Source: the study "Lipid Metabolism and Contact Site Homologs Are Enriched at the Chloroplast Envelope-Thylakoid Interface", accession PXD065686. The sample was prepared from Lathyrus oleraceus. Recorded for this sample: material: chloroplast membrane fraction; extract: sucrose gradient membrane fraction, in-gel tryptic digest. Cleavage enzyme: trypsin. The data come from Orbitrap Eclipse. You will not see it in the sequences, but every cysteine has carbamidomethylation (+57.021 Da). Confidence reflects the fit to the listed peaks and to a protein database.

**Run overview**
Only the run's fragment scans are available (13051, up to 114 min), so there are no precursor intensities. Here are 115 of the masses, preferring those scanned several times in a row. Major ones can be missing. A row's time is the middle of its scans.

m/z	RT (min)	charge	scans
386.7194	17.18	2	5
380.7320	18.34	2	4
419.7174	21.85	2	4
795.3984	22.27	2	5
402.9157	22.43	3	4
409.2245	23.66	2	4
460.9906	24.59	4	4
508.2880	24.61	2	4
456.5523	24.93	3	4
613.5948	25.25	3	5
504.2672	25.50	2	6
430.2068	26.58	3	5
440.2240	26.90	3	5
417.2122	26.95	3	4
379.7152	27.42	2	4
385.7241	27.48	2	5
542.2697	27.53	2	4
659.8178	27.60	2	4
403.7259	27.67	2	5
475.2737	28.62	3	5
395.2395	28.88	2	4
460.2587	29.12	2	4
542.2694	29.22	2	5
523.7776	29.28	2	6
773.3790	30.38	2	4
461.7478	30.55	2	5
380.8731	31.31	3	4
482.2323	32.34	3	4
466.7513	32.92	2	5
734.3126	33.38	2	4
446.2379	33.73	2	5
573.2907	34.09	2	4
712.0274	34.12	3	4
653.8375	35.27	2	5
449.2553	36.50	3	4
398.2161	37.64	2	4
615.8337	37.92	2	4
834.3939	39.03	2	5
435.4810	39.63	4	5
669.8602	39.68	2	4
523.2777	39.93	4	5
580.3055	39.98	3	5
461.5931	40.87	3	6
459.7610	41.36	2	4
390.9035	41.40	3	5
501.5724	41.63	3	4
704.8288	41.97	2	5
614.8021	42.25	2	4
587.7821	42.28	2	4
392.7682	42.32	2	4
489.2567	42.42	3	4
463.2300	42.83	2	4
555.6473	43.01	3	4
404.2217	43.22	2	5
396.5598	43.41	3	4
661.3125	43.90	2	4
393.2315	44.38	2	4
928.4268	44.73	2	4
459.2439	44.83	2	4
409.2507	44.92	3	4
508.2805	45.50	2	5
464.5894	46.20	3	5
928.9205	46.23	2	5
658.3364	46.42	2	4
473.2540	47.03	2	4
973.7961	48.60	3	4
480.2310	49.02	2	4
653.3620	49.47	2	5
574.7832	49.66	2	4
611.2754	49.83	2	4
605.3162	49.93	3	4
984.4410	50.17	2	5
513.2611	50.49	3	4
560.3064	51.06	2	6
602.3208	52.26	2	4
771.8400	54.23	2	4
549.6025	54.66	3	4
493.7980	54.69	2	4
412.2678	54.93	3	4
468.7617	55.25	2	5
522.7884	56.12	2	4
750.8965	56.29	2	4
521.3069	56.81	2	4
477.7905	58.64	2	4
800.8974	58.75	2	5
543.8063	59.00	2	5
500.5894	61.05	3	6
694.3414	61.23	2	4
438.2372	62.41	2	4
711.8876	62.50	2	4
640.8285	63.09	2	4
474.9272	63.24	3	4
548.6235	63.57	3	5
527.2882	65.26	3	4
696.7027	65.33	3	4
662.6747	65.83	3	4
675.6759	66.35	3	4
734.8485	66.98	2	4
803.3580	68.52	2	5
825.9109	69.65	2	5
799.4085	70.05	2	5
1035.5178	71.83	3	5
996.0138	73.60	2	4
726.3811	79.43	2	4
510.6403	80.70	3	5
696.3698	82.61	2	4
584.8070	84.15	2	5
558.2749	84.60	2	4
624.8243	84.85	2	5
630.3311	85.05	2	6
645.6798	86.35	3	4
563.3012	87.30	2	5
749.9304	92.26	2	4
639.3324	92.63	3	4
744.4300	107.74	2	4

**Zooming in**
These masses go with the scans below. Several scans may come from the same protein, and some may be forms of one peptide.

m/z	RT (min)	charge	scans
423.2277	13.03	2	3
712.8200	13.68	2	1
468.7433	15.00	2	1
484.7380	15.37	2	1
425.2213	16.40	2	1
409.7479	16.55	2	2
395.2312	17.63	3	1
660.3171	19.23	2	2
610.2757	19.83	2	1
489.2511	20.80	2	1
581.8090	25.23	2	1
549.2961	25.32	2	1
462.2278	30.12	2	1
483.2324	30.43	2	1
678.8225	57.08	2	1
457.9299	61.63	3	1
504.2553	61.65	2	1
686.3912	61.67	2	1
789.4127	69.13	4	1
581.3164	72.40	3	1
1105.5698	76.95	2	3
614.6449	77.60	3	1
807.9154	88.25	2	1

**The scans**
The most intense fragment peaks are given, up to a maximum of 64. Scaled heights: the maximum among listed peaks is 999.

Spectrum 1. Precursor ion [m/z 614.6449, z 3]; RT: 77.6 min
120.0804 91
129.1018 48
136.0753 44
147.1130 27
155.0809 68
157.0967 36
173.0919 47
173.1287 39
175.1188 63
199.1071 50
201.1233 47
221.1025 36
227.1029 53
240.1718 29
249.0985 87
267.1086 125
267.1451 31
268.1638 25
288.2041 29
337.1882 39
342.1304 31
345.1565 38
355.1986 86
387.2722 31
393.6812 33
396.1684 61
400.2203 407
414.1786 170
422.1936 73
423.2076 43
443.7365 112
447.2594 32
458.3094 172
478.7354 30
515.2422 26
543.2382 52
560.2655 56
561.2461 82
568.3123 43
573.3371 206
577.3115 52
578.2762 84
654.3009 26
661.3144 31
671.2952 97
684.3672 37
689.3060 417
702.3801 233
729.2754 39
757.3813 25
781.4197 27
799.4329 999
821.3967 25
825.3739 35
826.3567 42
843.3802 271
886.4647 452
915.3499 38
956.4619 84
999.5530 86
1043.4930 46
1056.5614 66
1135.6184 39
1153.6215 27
Top candidate: EHFFQPGLSPEDAVLR, probability 0.99
Peak identities: 175.1188: y_1, 288.2041: y_2, 387.2722: y_3, 458.3094: y_4, 573.3371: y_5, 702.3801: y_6, 799.4329: y_7, 400.2203: y_7^2, 886.4647: y_8, 443.7365: y_8^2, 999.5530: y_9, 1056.5614: y_10, 1153.6215: y_11, 577.3115: y_11^2, 267.1086: b_2, 414.1786: b_3, 561.2461: b_4, 689.3060: b_5, 345.1565: b_5^2, 393.6812: b_6^2, 843.3802: b_7, 422.1936: b_7^2, 956.4619: b_8, 478.7354: b_8^2, 1043.4930: b_9, 684.3672: y_6-18, 781.4197: y_7-18, 1135.6184: y_11-18, 568.3123: y_11-18^2, 249.0985: b_2-18, 396.1684: b_3-18, 543.2382: b_4-18, 671.2952: b_5-18, 825.3739: b_7-18, 826.3567: b_7-17, 661.3144: a_5, 155.0809: int. PG, 173.1287: int. LS-28, 199.1071: int. PE-28, 201.1233: int. LS, 227.1029: int. PE, 268.1638: int. PGL, 342.1304: int. PED, 355.1986: int. PGLS, 560.2655: int. HFFQ, 120.0804: imm F

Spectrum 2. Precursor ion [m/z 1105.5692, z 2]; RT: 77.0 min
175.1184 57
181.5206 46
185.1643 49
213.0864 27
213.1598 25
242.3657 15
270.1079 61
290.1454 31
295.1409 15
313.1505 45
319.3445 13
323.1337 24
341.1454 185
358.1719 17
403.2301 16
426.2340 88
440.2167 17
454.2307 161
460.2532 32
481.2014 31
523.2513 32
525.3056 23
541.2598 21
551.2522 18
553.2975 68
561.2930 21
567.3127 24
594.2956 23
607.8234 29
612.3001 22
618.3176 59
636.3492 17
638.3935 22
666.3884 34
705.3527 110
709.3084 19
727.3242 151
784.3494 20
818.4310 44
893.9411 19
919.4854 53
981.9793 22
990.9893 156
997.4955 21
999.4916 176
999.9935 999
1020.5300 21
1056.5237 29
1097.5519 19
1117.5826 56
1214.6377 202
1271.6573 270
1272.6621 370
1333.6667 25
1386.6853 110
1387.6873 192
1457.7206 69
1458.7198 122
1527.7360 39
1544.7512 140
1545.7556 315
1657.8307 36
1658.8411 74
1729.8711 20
Top candidate: none found

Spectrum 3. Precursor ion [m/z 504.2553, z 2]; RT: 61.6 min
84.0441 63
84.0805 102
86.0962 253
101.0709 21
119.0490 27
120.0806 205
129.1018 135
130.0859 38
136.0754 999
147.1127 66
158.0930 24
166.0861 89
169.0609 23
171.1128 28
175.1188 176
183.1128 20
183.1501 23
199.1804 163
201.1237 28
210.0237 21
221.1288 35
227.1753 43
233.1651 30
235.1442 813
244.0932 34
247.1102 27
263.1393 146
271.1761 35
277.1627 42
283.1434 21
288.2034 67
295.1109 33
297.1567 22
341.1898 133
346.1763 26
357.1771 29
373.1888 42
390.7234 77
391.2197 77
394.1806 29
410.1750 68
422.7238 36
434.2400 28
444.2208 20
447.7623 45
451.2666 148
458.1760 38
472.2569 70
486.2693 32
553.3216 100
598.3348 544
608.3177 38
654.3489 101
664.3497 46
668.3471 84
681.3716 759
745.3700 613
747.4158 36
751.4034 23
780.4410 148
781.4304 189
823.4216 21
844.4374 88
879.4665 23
Top candidate: YVM[Oxidation]FYIR, probability 0.99
Peak identities: 175.1188: y_1, 288.2034: y_2, 451.2666: y_3, 598.3348: y_4, 745.3700: y_5, 373.1888: y_5^2, 844.4374: y_6, 422.7238: y_6^2, 263.1393: b_2, 410.1750: b_3, 158.0930: y_1-17, 271.1761: y_2-17, 434.2400: y_3-17, 681.3716: y_5-64, 341.1898: y_5-64^2, 780.4410: y_6-64, 390.7234: y_6-64^2, 346.1763: b_3-64, 235.1442: a_2, 472.2569: precursor-64^2, 247.1102: int. VM[Oxidation], 295.1109: int. M[Oxidation]F, 394.1806: int. VM[Oxidation]F, 458.1760: int. M[Oxidation]FY, 86.0962: imm L/I, 120.0806: imm F, 136.0754: imm Y

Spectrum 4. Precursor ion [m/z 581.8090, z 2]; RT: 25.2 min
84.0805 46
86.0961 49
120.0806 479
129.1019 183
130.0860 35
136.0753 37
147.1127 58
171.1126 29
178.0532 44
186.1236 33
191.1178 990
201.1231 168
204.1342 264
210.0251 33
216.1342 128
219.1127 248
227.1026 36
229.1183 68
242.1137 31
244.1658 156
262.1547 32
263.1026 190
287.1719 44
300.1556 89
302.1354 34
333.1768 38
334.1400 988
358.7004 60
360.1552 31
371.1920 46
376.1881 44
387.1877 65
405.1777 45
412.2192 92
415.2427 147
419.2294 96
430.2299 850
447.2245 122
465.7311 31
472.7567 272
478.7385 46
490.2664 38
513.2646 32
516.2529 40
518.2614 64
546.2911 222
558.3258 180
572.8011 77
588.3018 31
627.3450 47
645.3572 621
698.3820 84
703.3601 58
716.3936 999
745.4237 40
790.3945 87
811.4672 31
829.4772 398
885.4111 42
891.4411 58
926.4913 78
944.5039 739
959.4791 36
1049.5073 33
Top candidate: AFDLASKPEGK, probability 0.99
Peak identities: 147.1127: y_1, 204.1342: y_2, 333.1768: y_3, 430.2299: y_4, 558.3258: y_5, 645.3572: y_6, 716.3936: y_7, 358.7004: y_7^2, 829.4772: y_8, 415.2427: y_8^2, 944.5039: y_9, 472.7567: y_9^2, 546.2911: y_10^2, 219.1127: b_2, 334.1400: b_3, 447.2245: b_4, 518.2614: b_5, 959.4791: b_9, 129.1019: y_1-18, 130.0860: y_1-17, 186.1236: y_2-18, 412.2192: y_4-18, 627.3450: y_6-18, 698.3820: y_7-18, 811.4672: y_8-18, 926.4913: y_9-18, 191.1178: a_2, 419.2294: a_4, 490.2664: a_5, 572.8011: precursor-18^2, 201.1231: int. DL-28, 216.1342: int. SK, 227.1026: int. PE, 229.1183: int. DL, 263.1026: int. FD, 287.1719: int. ASK, 300.1556: int. DLA, 376.1881: int. FDL, 387.1877: int. DLAS, 84.0805: imm K-17, 86.0961: imm L/I, 120.0806: imm F

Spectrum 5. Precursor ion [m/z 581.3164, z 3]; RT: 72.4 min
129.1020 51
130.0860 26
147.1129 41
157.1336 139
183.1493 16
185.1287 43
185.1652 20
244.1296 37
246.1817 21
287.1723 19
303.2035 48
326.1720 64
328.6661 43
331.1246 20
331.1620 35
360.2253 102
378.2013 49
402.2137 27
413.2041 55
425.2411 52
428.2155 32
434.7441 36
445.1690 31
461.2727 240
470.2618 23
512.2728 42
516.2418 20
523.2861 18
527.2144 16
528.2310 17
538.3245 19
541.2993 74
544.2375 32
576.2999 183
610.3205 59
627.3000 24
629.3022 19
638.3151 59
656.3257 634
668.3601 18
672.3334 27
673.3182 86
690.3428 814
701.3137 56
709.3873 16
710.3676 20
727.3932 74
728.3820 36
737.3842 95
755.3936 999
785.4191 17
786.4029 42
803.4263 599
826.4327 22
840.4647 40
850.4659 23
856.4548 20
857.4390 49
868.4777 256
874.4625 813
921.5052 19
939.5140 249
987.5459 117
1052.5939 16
Top candidate: KDSPLDVIAINDTGGVK, probability 0.99
Peak identities: 147.1129: y_1, 246.1817: y_2, 303.2035: y_3, 360.2253: y_4, 461.2727: y_5, 576.2999: y_6, 690.3428: y_7, 803.4263: y_8, 402.2137: y_8^2, 874.4625: y_9, 987.5459: y_10, 244.1296: b_2, 331.1620: b_3, 428.2155: b_4, 541.2993: b_5, 656.3257: b_6, 328.6661: b_6^2, 755.3936: b_7, 378.2013: b_7^2, 868.4777: b_8, 434.7441: b_8^2, 939.5140: b_9, 470.2618: b_9^2, 1052.5939: b_10, 129.1020: y_1-18, 130.0860: y_1-17, 672.3334: y_7-18, 673.3182: y_7-17, 785.4191: y_8-18, 786.4029: y_8-17, 856.4548: y_9-18, 857.4390: y_9-17, 523.2861: b_5-18, 638.3151: b_6-18, 737.3842: b_7-18, 850.4659: b_8-18, 921.5052: b_9-18, 157.1336: int. IA-28, 185.1287: int. IA, 326.1720: int. PLD, 331.1246: int. NDT, 413.2041: int. DSPL, 425.2411: int. PLDV, 538.3245: int. PLDVI

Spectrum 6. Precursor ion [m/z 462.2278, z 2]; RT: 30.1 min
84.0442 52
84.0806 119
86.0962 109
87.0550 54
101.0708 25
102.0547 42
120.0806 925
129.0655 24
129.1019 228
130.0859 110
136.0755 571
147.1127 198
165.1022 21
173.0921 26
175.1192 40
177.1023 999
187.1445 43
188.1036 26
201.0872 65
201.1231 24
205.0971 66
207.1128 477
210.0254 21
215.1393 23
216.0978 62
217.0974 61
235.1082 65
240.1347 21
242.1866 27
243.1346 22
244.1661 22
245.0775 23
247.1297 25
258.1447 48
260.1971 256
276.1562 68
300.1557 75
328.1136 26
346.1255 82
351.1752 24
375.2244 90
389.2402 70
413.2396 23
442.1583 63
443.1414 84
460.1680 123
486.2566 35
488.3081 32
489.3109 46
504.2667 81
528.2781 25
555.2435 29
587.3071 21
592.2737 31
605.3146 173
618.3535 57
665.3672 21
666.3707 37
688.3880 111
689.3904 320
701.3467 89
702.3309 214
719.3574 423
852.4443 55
Top candidate: GFNTEDLK, probability 0.99
Peak identities: 147.1127: y_1, 260.1971: y_2, 375.2244: y_3, 504.2667: y_4, 605.3146: y_5, 719.3574: y_6, 205.0971: b_2, 129.1019: y_1-18, 130.0859: y_1-17, 242.1866: y_2-18, 486.2566: y_4-18, 587.3071: y_5-18, 701.3467: y_6-18, 702.3309: y_6-17, 351.1752: y_6-18^2, 177.1023: a_2, 188.1036: int. NT-28, 216.0978: int. NT, 245.0775: int. ED, 328.1136: int. TED-18, 346.1255: int. TED, 460.1680: int. NTED, 84.0442: imm E-18, 84.0806: imm K-17, 86.0962: imm L/I, 87.0550: imm N, 102.0547: imm E, 120.0806: imm F

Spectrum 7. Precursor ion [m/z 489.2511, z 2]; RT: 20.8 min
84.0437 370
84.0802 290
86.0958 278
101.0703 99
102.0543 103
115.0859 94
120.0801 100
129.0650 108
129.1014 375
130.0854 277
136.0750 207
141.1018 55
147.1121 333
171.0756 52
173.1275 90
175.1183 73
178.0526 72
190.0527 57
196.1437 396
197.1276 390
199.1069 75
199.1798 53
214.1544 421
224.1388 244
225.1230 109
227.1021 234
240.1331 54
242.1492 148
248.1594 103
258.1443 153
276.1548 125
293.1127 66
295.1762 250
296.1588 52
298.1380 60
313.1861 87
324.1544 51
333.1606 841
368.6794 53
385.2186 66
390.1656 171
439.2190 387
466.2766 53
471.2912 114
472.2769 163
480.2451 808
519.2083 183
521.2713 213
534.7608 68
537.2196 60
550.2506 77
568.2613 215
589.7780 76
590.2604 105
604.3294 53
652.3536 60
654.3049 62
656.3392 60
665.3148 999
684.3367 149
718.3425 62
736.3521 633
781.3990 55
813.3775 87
Top candidate: QLAPEYEK, probability 0.99
Peak identities: 147.1121: y_1, 276.1548: y_2, 439.2190: y_3, 568.2613: y_4, 665.3148: y_5, 333.1606: y_5^2, 736.3521: y_6, 368.6794: y_6^2, 242.1492: b_2, 313.1861: b_3, 129.1014: y_1-18, 130.0854: y_1-17, 258.1443: y_2-18, 550.2506: y_4-18, 324.1544: y_5-18^2, 718.3425: y_6-18, 224.1388: b_2-18, 225.1230: b_2-17, 295.1762: b_3-18, 296.1588: b_3-17, 521.2713: b_5-18, 684.3367: b_6-18, 813.3775: b_7-18, 101.0703: a_1, 214.1544: a_2, 480.2451: precursor-18^2, 199.1069: int. PE-28, 227.1021: int. PE, 293.1127: int. EY, 298.1380: int. APE, 390.1656: int. PEY, 519.2083: int. PEYE, 84.0437: imm E-18, 84.0802: imm K-17, 86.0958: imm L/I, 102.0543: imm E, 136.0750: imm Y

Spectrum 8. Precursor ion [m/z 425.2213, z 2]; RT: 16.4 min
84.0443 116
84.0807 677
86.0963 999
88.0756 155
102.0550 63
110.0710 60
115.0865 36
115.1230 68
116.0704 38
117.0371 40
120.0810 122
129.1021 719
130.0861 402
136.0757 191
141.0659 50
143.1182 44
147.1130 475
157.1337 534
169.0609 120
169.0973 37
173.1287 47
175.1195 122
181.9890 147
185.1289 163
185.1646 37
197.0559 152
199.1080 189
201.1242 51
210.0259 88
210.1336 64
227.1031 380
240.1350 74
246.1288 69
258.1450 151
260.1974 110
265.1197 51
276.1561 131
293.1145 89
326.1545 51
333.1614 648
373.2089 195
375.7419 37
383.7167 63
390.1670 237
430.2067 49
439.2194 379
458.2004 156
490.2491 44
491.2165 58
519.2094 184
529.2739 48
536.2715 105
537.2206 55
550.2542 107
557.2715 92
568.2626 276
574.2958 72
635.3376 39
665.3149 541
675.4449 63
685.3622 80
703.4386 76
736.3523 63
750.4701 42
Compared with scan 7, the neutral mass is about 128.06 Da lighter. The peaks in common include scan 7's y_1, y_2, y_3, y_4, y_5, y_5^2 and y_6. Shifted by that mass: that scan's b_3 to 185.1289 (b_2 here).
Top candidate: LAPEYEK, probability 0.99
Peak identities: 147.1130: y_1, 276.1561: y_2, 439.2194: y_3, 568.2626: y_4, 665.3149: y_5, 333.1614: y_5^2, 736.3523: y_6, 185.1289: b_2, 129.1021: y_1-18, 130.0861: y_1-17, 258.1450: y_2-18, 550.2542: y_4-18, 157.1337: a_2, 169.0973: int. AP, 199.1080: int. PE-28, 227.1031: int. PE, 265.1197: int. EY-28, 293.1145: int. EY, 390.1670: int. PEY, 519.2094: int. PEYE, 84.0443: imm E-18, 84.0807: imm K-17, 86.0963: imm L/I, 102.0550: imm E, 136.0757: imm Y

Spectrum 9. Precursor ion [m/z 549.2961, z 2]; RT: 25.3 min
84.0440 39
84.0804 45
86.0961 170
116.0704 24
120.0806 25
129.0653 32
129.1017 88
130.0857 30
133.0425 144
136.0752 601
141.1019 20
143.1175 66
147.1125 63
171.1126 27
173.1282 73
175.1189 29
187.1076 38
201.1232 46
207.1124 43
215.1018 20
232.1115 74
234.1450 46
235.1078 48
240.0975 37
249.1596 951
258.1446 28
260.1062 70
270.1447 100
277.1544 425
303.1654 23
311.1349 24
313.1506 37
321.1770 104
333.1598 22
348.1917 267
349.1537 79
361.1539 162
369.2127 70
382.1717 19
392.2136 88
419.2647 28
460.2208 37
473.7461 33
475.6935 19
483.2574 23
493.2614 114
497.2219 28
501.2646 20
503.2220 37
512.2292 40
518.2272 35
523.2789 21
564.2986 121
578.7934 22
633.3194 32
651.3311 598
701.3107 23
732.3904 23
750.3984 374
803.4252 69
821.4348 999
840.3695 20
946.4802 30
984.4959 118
Top candidate: LYAVSATASSK, probability 0.99
Peak identities: 147.1125: y_1, 234.1450: y_2, 321.1770: y_3, 392.2136: y_4, 493.2614: y_5, 564.2986: y_6, 651.3311: y_7, 750.3984: y_8, 821.4348: y_9, 984.4959: y_10, 277.1544: b_2, 348.1917: b_3, 129.1017: y_1-18, 130.0857: y_1-17, 303.1654: y_3-18, 633.3194: y_7-18, 732.3904: y_8-18, 803.4252: y_9-18, 249.1596: a_2, 143.1175: int. AV-28, 171.1126: int. AV, 187.1076: int. VS, 207.1124: int. YA-28, 235.1078: int. YA, 258.1446: int. AVS, 84.0804: imm K-17, 86.0961: imm L/I, 136.0752: imm Y

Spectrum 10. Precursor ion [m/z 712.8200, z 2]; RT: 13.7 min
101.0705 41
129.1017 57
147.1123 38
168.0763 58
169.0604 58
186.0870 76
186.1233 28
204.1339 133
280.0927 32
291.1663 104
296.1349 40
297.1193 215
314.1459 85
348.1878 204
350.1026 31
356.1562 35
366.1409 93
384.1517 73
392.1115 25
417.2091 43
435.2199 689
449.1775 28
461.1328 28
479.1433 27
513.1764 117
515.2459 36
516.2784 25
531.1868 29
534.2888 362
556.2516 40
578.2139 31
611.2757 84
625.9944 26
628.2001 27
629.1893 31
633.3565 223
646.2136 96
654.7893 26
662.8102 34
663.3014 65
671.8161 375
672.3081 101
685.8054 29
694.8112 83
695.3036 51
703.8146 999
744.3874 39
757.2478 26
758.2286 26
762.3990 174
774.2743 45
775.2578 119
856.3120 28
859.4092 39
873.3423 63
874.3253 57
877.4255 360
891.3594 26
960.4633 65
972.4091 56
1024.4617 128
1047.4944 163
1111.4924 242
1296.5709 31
Top candidate: QGQSM[Oxidation]DEVVSGSGK, probability 0.99
Peak identities: 147.1123: y_1, 204.1339: y_2, 291.1663: y_3, 348.1878: y_4, 435.2199: y_5, 534.2888: y_6, 633.3565: y_7, 762.3990: y_8, 877.4255: y_9, 1024.4617: y_10, 1111.4924: y_11, 556.2516: y_11^2, 1296.5709: y_13, 186.0870: b_2, 314.1459: b_3, 891.3594: b_8, 129.1017: y_1-18, 186.1233: y_2-18, 417.2091: y_5-18, 516.2784: y_6-18, 744.3874: y_8-18, 859.4092: y_9-18, 960.4633: y_10-64, 1047.4944: y_11-64, 611.2757: y_12-18^2, 168.0763: b_2-18, 169.0604: b_2-17, 296.1349: b_3-18, 297.1193: b_3-17, 384.1517: b_4-17, 531.1868: b_5-17, 646.2136: b_6-17, 774.2743: b_7-18, 775.2578: b_7-17, 873.3423: b_8-18, 874.3253: b_8-17, 972.4091: b_9-18, 101.0705: a_1, 703.8146: precursor-18^2, 350.1026: int. SM[Oxidation]D, 392.1115: int. M[Oxidation]DE, 479.1433: int. SM[Oxidation]DE

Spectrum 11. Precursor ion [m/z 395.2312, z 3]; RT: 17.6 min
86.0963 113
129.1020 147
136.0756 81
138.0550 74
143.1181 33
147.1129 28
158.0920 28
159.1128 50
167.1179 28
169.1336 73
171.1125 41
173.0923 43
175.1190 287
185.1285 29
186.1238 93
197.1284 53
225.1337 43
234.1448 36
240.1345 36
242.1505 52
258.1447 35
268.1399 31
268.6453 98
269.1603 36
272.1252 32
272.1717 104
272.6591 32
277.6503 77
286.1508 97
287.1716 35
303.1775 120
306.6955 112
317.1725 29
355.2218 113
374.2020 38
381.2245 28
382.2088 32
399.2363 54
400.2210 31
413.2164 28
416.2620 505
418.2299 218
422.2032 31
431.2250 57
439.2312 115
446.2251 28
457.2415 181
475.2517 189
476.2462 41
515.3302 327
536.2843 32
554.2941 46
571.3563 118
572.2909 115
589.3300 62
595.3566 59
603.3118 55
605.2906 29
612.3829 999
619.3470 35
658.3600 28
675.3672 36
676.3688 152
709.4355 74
Top candidate: GKTSTPPVLQR, probability 0.99
Peak identities: 175.1190: y_1, 303.1775: y_2, 416.2620: y_3, 515.3302: y_4, 612.3829: y_5, 306.6955: y_5^2, 709.4355: y_6, 355.2218: y_6^2, 186.1238: b_2, 287.1716: b_3, 374.2020: b_4, 475.2517: b_5, 158.0920: y_1-17, 286.1508: y_2-17, 399.2363: y_3-17, 595.3566: y_5-17, 269.1603: b_3-18, 457.2415: b_5-18, 554.2941: b_6-18, 277.6503: b_6-18^2, 169.1336: int. PV-28, 197.1284: int. PV, 242.1505: int. LQ, 418.2299: int. KTST, 86.0963: imm L/I

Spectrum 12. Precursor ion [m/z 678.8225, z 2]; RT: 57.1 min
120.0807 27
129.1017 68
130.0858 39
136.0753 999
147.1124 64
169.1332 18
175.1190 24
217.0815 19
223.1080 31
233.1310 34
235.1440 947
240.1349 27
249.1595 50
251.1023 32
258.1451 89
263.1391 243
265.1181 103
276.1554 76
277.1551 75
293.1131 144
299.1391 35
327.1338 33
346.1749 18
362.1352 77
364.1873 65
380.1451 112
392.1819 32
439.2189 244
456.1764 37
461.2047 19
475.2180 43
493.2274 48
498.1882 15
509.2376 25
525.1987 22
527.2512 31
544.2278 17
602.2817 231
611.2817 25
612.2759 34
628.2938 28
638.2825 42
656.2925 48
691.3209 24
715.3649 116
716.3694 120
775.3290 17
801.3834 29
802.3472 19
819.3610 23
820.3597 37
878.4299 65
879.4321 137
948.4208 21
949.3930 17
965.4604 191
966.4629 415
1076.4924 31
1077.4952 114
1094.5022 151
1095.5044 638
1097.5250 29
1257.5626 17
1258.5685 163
Top candidate: VYESYLYYEK, probability 0.99
Peak identities: 147.1124: y_1, 276.1554: y_2, 439.2189: y_3, 602.2817: y_4, 715.3649: y_5, 878.4299: y_6, 965.4604: y_7, 1094.5022: y_8, 1257.5626: y_9, 263.1391: b_2, 392.1819: b_3, 129.1017: y_1-18, 130.0858: y_1-17, 258.1451: y_2-18, 1076.4924: y_8-18, 461.2047: b_4-18, 235.1440: a_2, 364.1873: a_3, 217.0815: int. ES, 223.1080: int. SY-28, 249.1595: int. YL-28, 251.1023: int. SY, 265.1181: int. YE-28, 277.1551: int. YL, 293.1131: int. YE, 299.1391: int. YY-28, 327.1338: int. YY, 362.1352: int. YES-18, 380.1451: int. YES, 456.1764: int. YYE, 493.2274: int. ESYL, 527.2512: int. SYLY, 136.0753: imm Y

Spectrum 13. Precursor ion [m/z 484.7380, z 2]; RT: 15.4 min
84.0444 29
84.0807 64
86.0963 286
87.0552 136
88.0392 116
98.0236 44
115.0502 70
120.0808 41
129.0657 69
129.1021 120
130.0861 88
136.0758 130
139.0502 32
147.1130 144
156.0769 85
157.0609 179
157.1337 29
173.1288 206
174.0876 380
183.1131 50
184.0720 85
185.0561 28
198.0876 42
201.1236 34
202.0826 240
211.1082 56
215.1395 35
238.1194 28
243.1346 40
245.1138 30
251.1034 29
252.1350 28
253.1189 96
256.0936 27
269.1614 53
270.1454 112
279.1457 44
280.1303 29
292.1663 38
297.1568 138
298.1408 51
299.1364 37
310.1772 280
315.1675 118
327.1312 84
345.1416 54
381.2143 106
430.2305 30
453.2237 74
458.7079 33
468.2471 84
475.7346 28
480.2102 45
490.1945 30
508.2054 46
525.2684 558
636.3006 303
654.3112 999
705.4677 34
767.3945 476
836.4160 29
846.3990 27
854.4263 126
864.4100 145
Top candidate: NSIEGSAYK, probability 0.99
Peak identities: 147.1130: y_1, 310.1772: y_2, 381.2143: y_3, 468.2471: y_4, 525.2684: y_5, 654.3112: y_6, 767.3945: y_7, 854.4263: y_8, 202.0826: b_2, 315.1675: b_3, 129.1021: y_1-18, 130.0861: y_1-17, 292.1663: y_2-18, 636.3006: y_6-18, 836.4160: y_8-18, 184.0720: b_2-18, 185.0561: b_2-17, 297.1568: b_3-18, 298.1408: b_3-17, 87.0552: a_1, 174.0876: a_2, 475.7346: precursor-18^2, 173.1288: int. SI-28, 183.1131: int. SI-18, 201.1236: int. SI, 215.1395: int. IE-28, 243.1346: int. IE, 345.1416: int. EGSA, 84.0444: imm E-18, 84.0807: imm K-17, 86.0963: imm L/I, 136.0758: imm Y

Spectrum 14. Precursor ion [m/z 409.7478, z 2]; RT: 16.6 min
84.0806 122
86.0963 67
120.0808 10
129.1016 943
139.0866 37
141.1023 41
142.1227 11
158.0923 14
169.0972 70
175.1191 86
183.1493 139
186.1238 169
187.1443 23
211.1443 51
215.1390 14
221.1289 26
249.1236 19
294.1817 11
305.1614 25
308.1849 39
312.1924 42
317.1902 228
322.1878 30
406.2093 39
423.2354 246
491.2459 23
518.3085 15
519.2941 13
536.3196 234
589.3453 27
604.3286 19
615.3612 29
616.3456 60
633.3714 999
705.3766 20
Top candidate: GKPLTFR, probability 0.99
Peak identities: 175.1191: y_1, 322.1878: y_2, 423.2354: y_3, 536.3196: y_4, 633.3714: y_5, 317.1902: y_5^2, 186.1238: b_2, 158.0923: y_1-17, 305.1614: y_2-17, 406.2093: y_3-17, 518.3085: y_4-18, 519.2941: y_4-17, 615.3612: y_5-18, 616.3456: y_5-17, 308.1849: y_5-18^2, 169.0972: b_2-17, 183.1493: int. PL-28, 187.1443: int. LT-28, 211.1443: int. PL, 215.1390: int. LT, 221.1289: int. TF-28, 249.1236: int. TF, 294.1817: int. PLT-18, 312.1924: int. PLT, 84.0806: imm K-17, 86.0963: imm L/I, 120.0808: imm F

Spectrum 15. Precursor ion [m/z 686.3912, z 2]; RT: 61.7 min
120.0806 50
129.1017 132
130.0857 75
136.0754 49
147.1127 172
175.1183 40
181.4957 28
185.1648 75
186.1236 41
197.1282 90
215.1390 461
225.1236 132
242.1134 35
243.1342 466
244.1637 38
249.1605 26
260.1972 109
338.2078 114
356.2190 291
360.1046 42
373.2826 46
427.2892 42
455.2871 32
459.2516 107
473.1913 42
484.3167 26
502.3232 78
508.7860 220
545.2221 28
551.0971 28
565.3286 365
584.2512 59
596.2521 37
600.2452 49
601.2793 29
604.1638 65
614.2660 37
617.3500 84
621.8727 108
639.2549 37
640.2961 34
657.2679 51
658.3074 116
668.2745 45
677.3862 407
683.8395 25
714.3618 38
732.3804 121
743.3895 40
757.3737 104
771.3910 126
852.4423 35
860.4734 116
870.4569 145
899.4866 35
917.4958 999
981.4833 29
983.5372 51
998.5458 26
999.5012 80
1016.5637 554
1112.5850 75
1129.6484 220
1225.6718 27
Top candidate: ELLVGKDDELLK, probability 0.99
Peak identities: 147.1127: y_1, 260.1972: y_2, 373.2826: y_3, 502.3232: y_4, 617.3500: y_5, 732.3804: y_6, 860.4734: y_7, 917.4958: y_8, 459.2516: y_8^2, 1016.5637: y_9, 508.7860: y_9^2, 1129.6484: y_10, 565.3286: y_10^2, 621.8727: y_11^2, 243.1342: b_2, 356.2190: b_3, 455.2871: b_4, 870.4569: b_8, 999.5012: b_9, 1112.5850: b_10, 1225.6718: b_11, 129.1017: y_1-18, 130.0857: y_1-17, 484.3167: y_4-18, 714.3618: y_6-18, 899.4866: y_8-18, 998.5458: y_9-18, 225.1236: b_2-18, 338.2078: b_3-18, 852.4423: b_8-18, 981.4833: b_9-18, 215.1390: a_2, 427.2892: a_4, 677.3862: precursor-18^2, 186.1236: int. GK, 360.1046: int. DDE, 473.1913: int. DDEL

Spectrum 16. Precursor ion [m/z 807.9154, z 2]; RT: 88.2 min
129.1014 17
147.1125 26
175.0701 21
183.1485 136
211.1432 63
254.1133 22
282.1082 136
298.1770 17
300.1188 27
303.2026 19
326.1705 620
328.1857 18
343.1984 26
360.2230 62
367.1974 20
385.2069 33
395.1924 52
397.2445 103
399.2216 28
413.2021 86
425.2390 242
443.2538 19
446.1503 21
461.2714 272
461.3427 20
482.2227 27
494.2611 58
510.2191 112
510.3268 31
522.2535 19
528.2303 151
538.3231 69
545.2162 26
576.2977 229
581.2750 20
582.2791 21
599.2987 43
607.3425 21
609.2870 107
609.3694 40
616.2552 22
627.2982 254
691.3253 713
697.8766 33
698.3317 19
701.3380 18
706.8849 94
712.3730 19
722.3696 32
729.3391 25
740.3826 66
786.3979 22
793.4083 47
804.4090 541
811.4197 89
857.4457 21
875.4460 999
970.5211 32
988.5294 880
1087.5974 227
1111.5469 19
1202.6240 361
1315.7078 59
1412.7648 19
Against scan 5, the neutral mass is about 127.11 Da lighter. Shared peaks include that scan's y_1, y_3, y_4, y_5 and y_6.
Top candidate: DSPLDVIAIN[Deamidated]DTGGVK, probability 0.99
Peak identities: 147.1125: y_1, 303.2026: y_3, 360.2230: y_4, 461.2714: y_5, 576.2977: y_6, 691.3253: y_7, 804.4090: y_8, 875.4460: y_9, 988.5294: y_10, 1087.5974: y_11, 1202.6240: y_12, 1315.7078: y_13, 1412.7648: y_14, 706.8849: y_14^2, 300.1188: b_3, 413.2021: b_4, 528.2303: b_5, 627.2982: b_6, 740.3826: b_7, 811.4197: b_8, 129.1014: y_1-18, 343.1984: y_4-17, 786.3979: y_8-18, 970.5211: y_10-18, 697.8766: y_14-18^2, 282.1082: b_3-18, 395.1924: b_4-18, 510.2191: b_5-18, 609.2870: b_6-18, 722.3696: b_7-18, 793.4083: b_8-18, 175.0701: a_2, 385.2069: a_4, 599.2987: a_6, 183.1485: int. PL-28, 211.1432: int. PL, 298.1770: int. SPL, 326.1705: int. PLD, 328.1857: int. LDV, 399.2216: int. DVIA, 425.2390: int. PLDV, 538.3231: int. PLDVI

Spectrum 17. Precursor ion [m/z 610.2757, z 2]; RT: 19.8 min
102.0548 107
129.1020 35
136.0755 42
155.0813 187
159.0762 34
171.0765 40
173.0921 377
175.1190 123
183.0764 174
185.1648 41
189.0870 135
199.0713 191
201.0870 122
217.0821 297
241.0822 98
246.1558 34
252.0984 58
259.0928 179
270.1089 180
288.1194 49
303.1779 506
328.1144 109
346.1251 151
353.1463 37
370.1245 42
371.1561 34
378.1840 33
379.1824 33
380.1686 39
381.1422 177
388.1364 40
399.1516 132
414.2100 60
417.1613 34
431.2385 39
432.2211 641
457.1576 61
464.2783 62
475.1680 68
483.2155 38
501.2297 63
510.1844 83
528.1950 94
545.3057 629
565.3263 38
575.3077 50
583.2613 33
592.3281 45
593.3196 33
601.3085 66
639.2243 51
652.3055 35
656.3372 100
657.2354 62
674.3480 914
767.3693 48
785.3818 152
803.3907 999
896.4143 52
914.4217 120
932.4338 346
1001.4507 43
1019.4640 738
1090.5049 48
Top candidate: not identified

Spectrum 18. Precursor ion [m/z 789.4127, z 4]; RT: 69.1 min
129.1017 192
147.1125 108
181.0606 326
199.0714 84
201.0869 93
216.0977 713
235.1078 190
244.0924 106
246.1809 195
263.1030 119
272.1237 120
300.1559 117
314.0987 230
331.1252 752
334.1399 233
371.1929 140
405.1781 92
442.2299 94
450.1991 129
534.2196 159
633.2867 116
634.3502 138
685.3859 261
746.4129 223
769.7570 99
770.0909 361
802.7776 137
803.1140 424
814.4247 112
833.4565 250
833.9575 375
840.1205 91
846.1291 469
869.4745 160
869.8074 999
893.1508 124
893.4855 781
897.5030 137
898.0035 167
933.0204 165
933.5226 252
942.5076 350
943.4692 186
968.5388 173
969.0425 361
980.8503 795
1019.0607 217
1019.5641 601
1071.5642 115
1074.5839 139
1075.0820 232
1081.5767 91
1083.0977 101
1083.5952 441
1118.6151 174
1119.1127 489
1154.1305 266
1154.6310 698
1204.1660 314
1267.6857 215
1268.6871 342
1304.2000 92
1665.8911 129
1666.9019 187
Top candidate: SQDFAAEVAAQTAAKPVTTPVKEEPAAAEVK, probability 0.99
Peak identities: 147.1125: y_1, 246.1809: y_2, 685.3859: y_7, 814.4247: y_8, 943.4692: y_9, 1071.5642: y_10, 1267.6857: y_12, 634.3502: y_12^2, 1665.8911: y_16, 833.4565: y_16^2, 897.5030: y_17^2, 933.0204: y_18^2, 968.5388: y_19^2, 1019.0607: y_20^2, 1083.0977: y_21^2, 1118.6151: y_22^2, 1154.1305: y_23^2, 769.7570: y_23^3, 802.7776: y_24^3, 869.4745: y_26^3, 893.1508: y_27^3, 216.0977: b_2, 331.1252: b_3, 129.1017: y_1-18, 1074.5839: y_21-17^2, 199.0714: b_2-17, 314.0987: b_3-17, 272.1237: int. AAE, 300.1559: int. AEV, 334.1399: int. DFA, 371.1929: int. AAEV, 405.1781: int. DFAA, 833.9575: y_16^2 M+1, 898.0035: y_17^2 M+1, 933.5226: y_18^2 M+1, 969.0425: y_19^2 M+1, 1075.0820: y_21-17^2 M+1, 1154.6310: y_23^2 M+1, 1666.9019: y_16 M+1

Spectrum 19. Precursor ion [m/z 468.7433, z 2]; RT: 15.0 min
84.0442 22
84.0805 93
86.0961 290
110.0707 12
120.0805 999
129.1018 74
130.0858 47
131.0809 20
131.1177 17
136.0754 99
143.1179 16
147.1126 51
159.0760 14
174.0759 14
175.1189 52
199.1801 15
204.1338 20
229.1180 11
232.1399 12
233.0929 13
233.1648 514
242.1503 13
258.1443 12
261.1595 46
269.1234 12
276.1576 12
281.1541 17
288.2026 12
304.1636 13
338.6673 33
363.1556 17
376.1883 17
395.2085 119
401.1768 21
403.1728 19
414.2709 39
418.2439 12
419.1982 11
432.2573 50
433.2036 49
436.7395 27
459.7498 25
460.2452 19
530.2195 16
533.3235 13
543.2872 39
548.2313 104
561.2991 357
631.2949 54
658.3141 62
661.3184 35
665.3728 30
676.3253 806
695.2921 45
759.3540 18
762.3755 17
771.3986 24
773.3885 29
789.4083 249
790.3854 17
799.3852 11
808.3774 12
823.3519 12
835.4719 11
Top candidate: FLDEREK, probability 0.99
Peak identities: 147.1126: y_1, 276.1576: y_2, 432.2573: y_3, 561.2991: y_4, 281.1541: y_4^2, 676.3253: y_5, 338.6673: y_5^2, 789.4083: y_6, 395.2085: y_6^2, 261.1595: b_2, 376.1883: b_3, 129.1018: y_1-18, 130.0858: y_1-17, 258.1443: y_2-18, 543.2872: y_4-18, 658.3141: y_5-18, 771.3986: y_6-18, 233.1648: a_2, 229.1180: int. LD, 401.1768: int. DER, 530.2195: int. DERE, 84.0442: imm E-18, 84.0805: imm K-17, 86.0961: imm L/I, 120.0805: imm F

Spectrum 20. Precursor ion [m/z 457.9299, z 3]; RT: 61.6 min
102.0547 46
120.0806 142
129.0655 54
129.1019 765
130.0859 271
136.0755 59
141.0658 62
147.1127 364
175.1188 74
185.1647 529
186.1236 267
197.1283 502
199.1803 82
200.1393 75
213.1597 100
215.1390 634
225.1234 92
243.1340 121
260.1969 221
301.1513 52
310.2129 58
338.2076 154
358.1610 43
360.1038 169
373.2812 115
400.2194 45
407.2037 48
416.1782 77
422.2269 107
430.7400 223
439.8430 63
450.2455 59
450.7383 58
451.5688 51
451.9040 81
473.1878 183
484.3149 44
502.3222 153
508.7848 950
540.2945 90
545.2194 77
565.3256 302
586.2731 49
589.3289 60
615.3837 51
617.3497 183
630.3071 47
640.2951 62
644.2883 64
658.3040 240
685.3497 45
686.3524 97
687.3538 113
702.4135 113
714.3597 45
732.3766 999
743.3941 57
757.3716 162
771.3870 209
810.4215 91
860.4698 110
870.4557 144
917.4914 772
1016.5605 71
The same neutral mass as scan 15, at another charge and at about the same time. Recurring here: scan 15's y_4, y_5, y_6, y_7, y_8, y_9, y_9^2 and y_10^2.
Top candidate: ELLVGKDDELLK, probability 0.99
Peak identities: 147.1127: y_1, 260.1969: y_2, 373.2812: y_3, 502.3222: y_4, 617.3497: y_5, 732.3766: y_6, 860.4698: y_7, 430.7400: y_7^2, 917.4914: y_8, 1016.5605: y_9, 508.7848: y_9^2, 565.3256: y_10^2, 243.1340: b_2, 870.4557: b_8, 129.1019: y_1-18, 130.0859: y_1-17, 484.3149: y_4-18, 714.3597: y_6-18, 422.2269: y_7-17^2, 450.2455: y_8-18^2, 450.7383: y_8-17^2, 225.1234: b_2-18, 338.2076: b_3-18, 102.0547: a_1, 215.1390: a_2, 185.1647: int. LV-28, 186.1236: int. GK, 213.1597: int. LV, 301.1513: int. GKD, 358.1610: int. DEL, 360.1038: int. DDE, 400.2194: int. VGKD, 416.1782: int. GKDD, 473.1878: int. DDEL

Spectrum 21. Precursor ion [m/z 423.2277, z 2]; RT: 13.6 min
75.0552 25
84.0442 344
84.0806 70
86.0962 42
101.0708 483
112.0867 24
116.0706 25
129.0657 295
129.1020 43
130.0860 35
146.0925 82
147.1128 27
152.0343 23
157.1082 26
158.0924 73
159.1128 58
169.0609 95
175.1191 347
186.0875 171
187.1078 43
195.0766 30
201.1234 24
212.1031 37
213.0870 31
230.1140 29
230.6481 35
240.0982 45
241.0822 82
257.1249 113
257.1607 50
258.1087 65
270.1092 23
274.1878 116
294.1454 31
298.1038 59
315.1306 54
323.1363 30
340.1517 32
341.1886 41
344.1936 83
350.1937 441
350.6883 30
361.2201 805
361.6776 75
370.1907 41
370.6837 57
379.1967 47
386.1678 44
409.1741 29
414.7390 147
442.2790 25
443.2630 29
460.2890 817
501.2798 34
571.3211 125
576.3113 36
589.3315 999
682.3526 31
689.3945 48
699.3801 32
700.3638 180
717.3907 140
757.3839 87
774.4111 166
Top candidate: AGQEVSVR, probability 0.99
Peak identities: 175.1191: y_1, 274.1878: y_2, 361.2201: y_3, 460.2890: y_4, 230.6481: y_4^2, 589.3315: y_5, 717.3907: y_6, 774.4111: y_7, 129.0657: b_2, 257.1249: b_3, 386.1678: b_4, 157.1082: y_1-18, 158.0924: y_1-17, 257.1607: y_2-17, 344.1936: y_3-17, 442.2790: y_4-18, 443.2630: y_4-17, 571.3211: y_5-18, 699.3801: y_6-18, 700.3638: y_6-17, 350.1937: y_6-18^2, 350.6883: y_6-17^2, 757.3839: y_7-17, 379.1967: y_7-17^2, 240.0982: b_3-17, 101.0708: a_2, 159.1128: int. VS-28, 186.0875: int. GQ, 187.1078: int. VS, 230.1140: int. QE-28, 258.1087: int. QE, 315.1306: int. GQE, 84.0442: imm E-18, 112.0867: imm R-17

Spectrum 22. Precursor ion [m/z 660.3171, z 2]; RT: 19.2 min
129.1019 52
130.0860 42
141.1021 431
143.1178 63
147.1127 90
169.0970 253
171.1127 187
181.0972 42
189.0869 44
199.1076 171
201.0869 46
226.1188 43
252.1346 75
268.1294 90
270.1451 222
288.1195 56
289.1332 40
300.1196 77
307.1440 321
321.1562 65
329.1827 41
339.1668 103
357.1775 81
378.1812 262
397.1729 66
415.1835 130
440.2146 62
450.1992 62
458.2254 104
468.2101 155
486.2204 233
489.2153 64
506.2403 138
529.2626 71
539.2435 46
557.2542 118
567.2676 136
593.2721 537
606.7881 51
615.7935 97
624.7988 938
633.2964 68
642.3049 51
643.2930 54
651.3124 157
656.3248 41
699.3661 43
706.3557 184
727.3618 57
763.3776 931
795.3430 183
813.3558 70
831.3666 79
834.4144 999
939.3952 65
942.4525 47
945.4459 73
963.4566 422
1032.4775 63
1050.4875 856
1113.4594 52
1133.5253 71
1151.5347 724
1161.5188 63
Top candidate: APTSEAGLSQACK, probability 0.99
Peak identities: 147.1127: y_1, 307.1440: y_2, 378.1812: y_3, 506.2403: y_4, 593.2721: y_5, 706.3557: y_6, 763.3776: y_7, 834.4144: y_8, 963.4566: y_9, 1050.4875: y_10, 1151.5347: y_11, 624.7988: y_12^2, 169.0970: b_2, 270.1451: b_3, 357.1775: b_4, 486.2204: b_5, 557.2542: b_6, 727.3618: b_8, 942.4525: b_10, 129.1019: y_1-18, 130.0860: y_1-17, 289.1332: y_2-18, 489.2153: y_4-17, 945.4459: y_9-18, 1032.4775: y_10-18, 1133.5253: y_11-18, 567.2676: y_11-18^2, 615.7935: y_12-18^2, 252.1346: b_3-18, 339.1668: b_4-18, 468.2101: b_5-18, 539.2435: b_6-18, 141.1021: a_2, 329.1827: a_4, 458.2254: a_5, 529.2626: a_6, 699.3661: a_8, 651.3124: precursor-18^2, 143.1178: int. GL-28, 171.1127: int. GL, 181.0972: int. PT-18, 189.0869: int. TS, 199.1076: int. PT, 201.0869: int. EA, 288.1195: int. SEA, 415.1835: int. PTSE

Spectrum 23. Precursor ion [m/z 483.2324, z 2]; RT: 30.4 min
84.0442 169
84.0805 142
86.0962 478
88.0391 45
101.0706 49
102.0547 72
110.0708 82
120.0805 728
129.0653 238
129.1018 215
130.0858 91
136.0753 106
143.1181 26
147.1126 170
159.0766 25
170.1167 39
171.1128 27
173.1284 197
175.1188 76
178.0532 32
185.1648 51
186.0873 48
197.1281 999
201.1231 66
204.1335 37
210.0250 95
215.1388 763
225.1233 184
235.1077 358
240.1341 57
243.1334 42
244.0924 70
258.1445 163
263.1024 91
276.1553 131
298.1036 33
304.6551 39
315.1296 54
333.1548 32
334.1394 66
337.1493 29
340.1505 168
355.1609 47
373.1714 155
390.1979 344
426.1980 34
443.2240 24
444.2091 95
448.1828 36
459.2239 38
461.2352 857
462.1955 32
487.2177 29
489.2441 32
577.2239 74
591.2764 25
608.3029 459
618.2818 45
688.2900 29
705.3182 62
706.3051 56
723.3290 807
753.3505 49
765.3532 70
Top candidate: EIDFANEK, probability 0.99
Peak identities: 147.1126: y_1, 276.1553: y_2, 390.1979: y_3, 461.2352: y_4, 608.3029: y_5, 304.6551: y_5^2, 723.3290: y_6, 243.1334: b_2, 129.1018: y_1-18, 130.0858: y_1-17, 258.1445: y_2-18, 373.1714: y_3-17, 443.2240: y_4-18, 444.2091: y_4-17, 591.2764: y_5-17, 705.3182: y_6-18, 706.3051: y_6-17, 225.1233: b_2-18, 340.1505: b_3-18, 487.2177: b_4-18, 102.0547: a_1, 215.1388: a_2, 186.0873: int. AN, 235.1077: int. DF-28, 244.0924: int. NE, 263.1024: int. DF, 315.1296: int. ANE, 333.1548: int. FAN, 334.1394: int. DFA, 448.1828: int. DFAN, 462.1955: int. FANE, 84.0442: imm E-18, 84.0805: imm K-17, 86.0962: imm L/I, 88.0391: imm D, 120.0805: imm F

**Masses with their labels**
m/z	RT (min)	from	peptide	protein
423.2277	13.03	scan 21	AGQEVSVR	EFTS
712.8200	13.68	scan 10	QGQSM[Oxidation]DEVVSGSGK	Uncharacterized protein (A0A9D4ZUT4)
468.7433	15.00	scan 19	FLDEREK	EFTS
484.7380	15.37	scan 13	NSIEGSAYK	Lipocalin/cytosolic fatty-acid binding domain-containing protein (A0A9D4X6Z1)
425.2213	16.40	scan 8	LAPEYEK	Protein disulfide-isomerase (A0A9D4WP68)
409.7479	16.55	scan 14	GKPLTFR	peptidylprolyl isomerase (A0A9D4VMD4)
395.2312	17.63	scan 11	GKTSTPPVLQR	Tocopherol cyclase (A0A9D5ACW0)
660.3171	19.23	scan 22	APTSEAGLSQACK	Tocopherol cyclase (A0A9D5ACW0)
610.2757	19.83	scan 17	unknown	-
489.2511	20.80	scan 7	QLAPEYEK	Protein disulfide-isomerase (A0A9D4WP68)
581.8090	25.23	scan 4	AFDLASKPEGK	NAD(P)-binding domain-containing protein (A0A9D4Y402)
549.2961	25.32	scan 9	LYAVSATASSK	DEAD-box ATP-dependent RNA helicase 3 (A0A9D4WDV2)
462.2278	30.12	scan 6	GFNTEDLK	Protein SUPPRESSOR OF QUENCHING 1 (A0A9D4XT53)
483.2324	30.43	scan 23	EIDFANEK	Protein SUPPRESSOR OF QUENCHING 1 (A0A9D4XT53)
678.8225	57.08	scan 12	VYESYLYYEK	Photosynthetic NDH subunit of lumenal location 2 (A0A9D4YFL2)
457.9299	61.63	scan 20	ELLVGKDDELLK	NAD(P)-binding domain-containing protein (A0A9D4Y402)
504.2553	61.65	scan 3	YVM[Oxidation]FYIR	Photosynthetic NDH subunit of lumenal location 2 (A0A9D4YFL2)
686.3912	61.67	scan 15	ELLVGKDDELLK	NAD(P)-binding domain-containing protein (A0A9D4Y402)
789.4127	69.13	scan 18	SQDFAAEVAAQTAAKPVTTPVKEEPAAAEVK	EFTS
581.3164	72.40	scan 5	KDSPLDVIAINDTGGVK	GAPA
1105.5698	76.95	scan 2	unknown	-
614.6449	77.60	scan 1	EHFFQPGLSPEDAVLR	Photosynthetic NDH subunit of lumenal location 2 (A0A9D4YFL2)
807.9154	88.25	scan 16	DSPLDVIAIN[Deamidated]DTGGVK	GAPA

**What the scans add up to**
- Scans 1, 3 and 12: 3 peptides of Photosynthetic NDH subunit of lumenal location 2 (KIW84_023471, A0A9D4YFL2). These scans cover residues 97-112, 134-140 and 188-197 of its 210 residues.
- Scans 4, 15 and 20: 2 peptides of NAD(P)-binding domain-containing protein (KIW84_034442, A0A9D4Y402). These scans cover residues 262-273 and 301-311 of its 329 residues.
- Scans 5 and 16: 2 peptides of Glyceraldehyde-3-phosphate dehydrogenase A, chloroplastic (GAPA, P12858). These scans cover residues 93-109 of its 405 residues.
- Scans 6 and 23: 2 peptides of Protein SUPPRESSOR OF QUENCHING 1 (KIW84_030628, A0A9D4XT53). These scans cover residues 134-141 and 733-740 of its 1139 residues.
- Scans 7 and 8: 2 peptides of Protein disulfide-isomerase (KIW84_052612, A0A9D4WP68). These scans cover residues 65-72 of its 510 residues.
- Scans 11 and 22: 2 peptides of Tocopherol cyclase (KIW84_050747, A0A9D5ACW0). These scans cover residues 399-411 and 458-468 of its 491 residues.
- Scans 18, 19 and 21: 3 peptides of Elongation factor Ts, mitochondrial (EFTS, A0A9D4YQ80). These scans cover residues 301-308, 360-366 and 799-829 of its 1044 residues.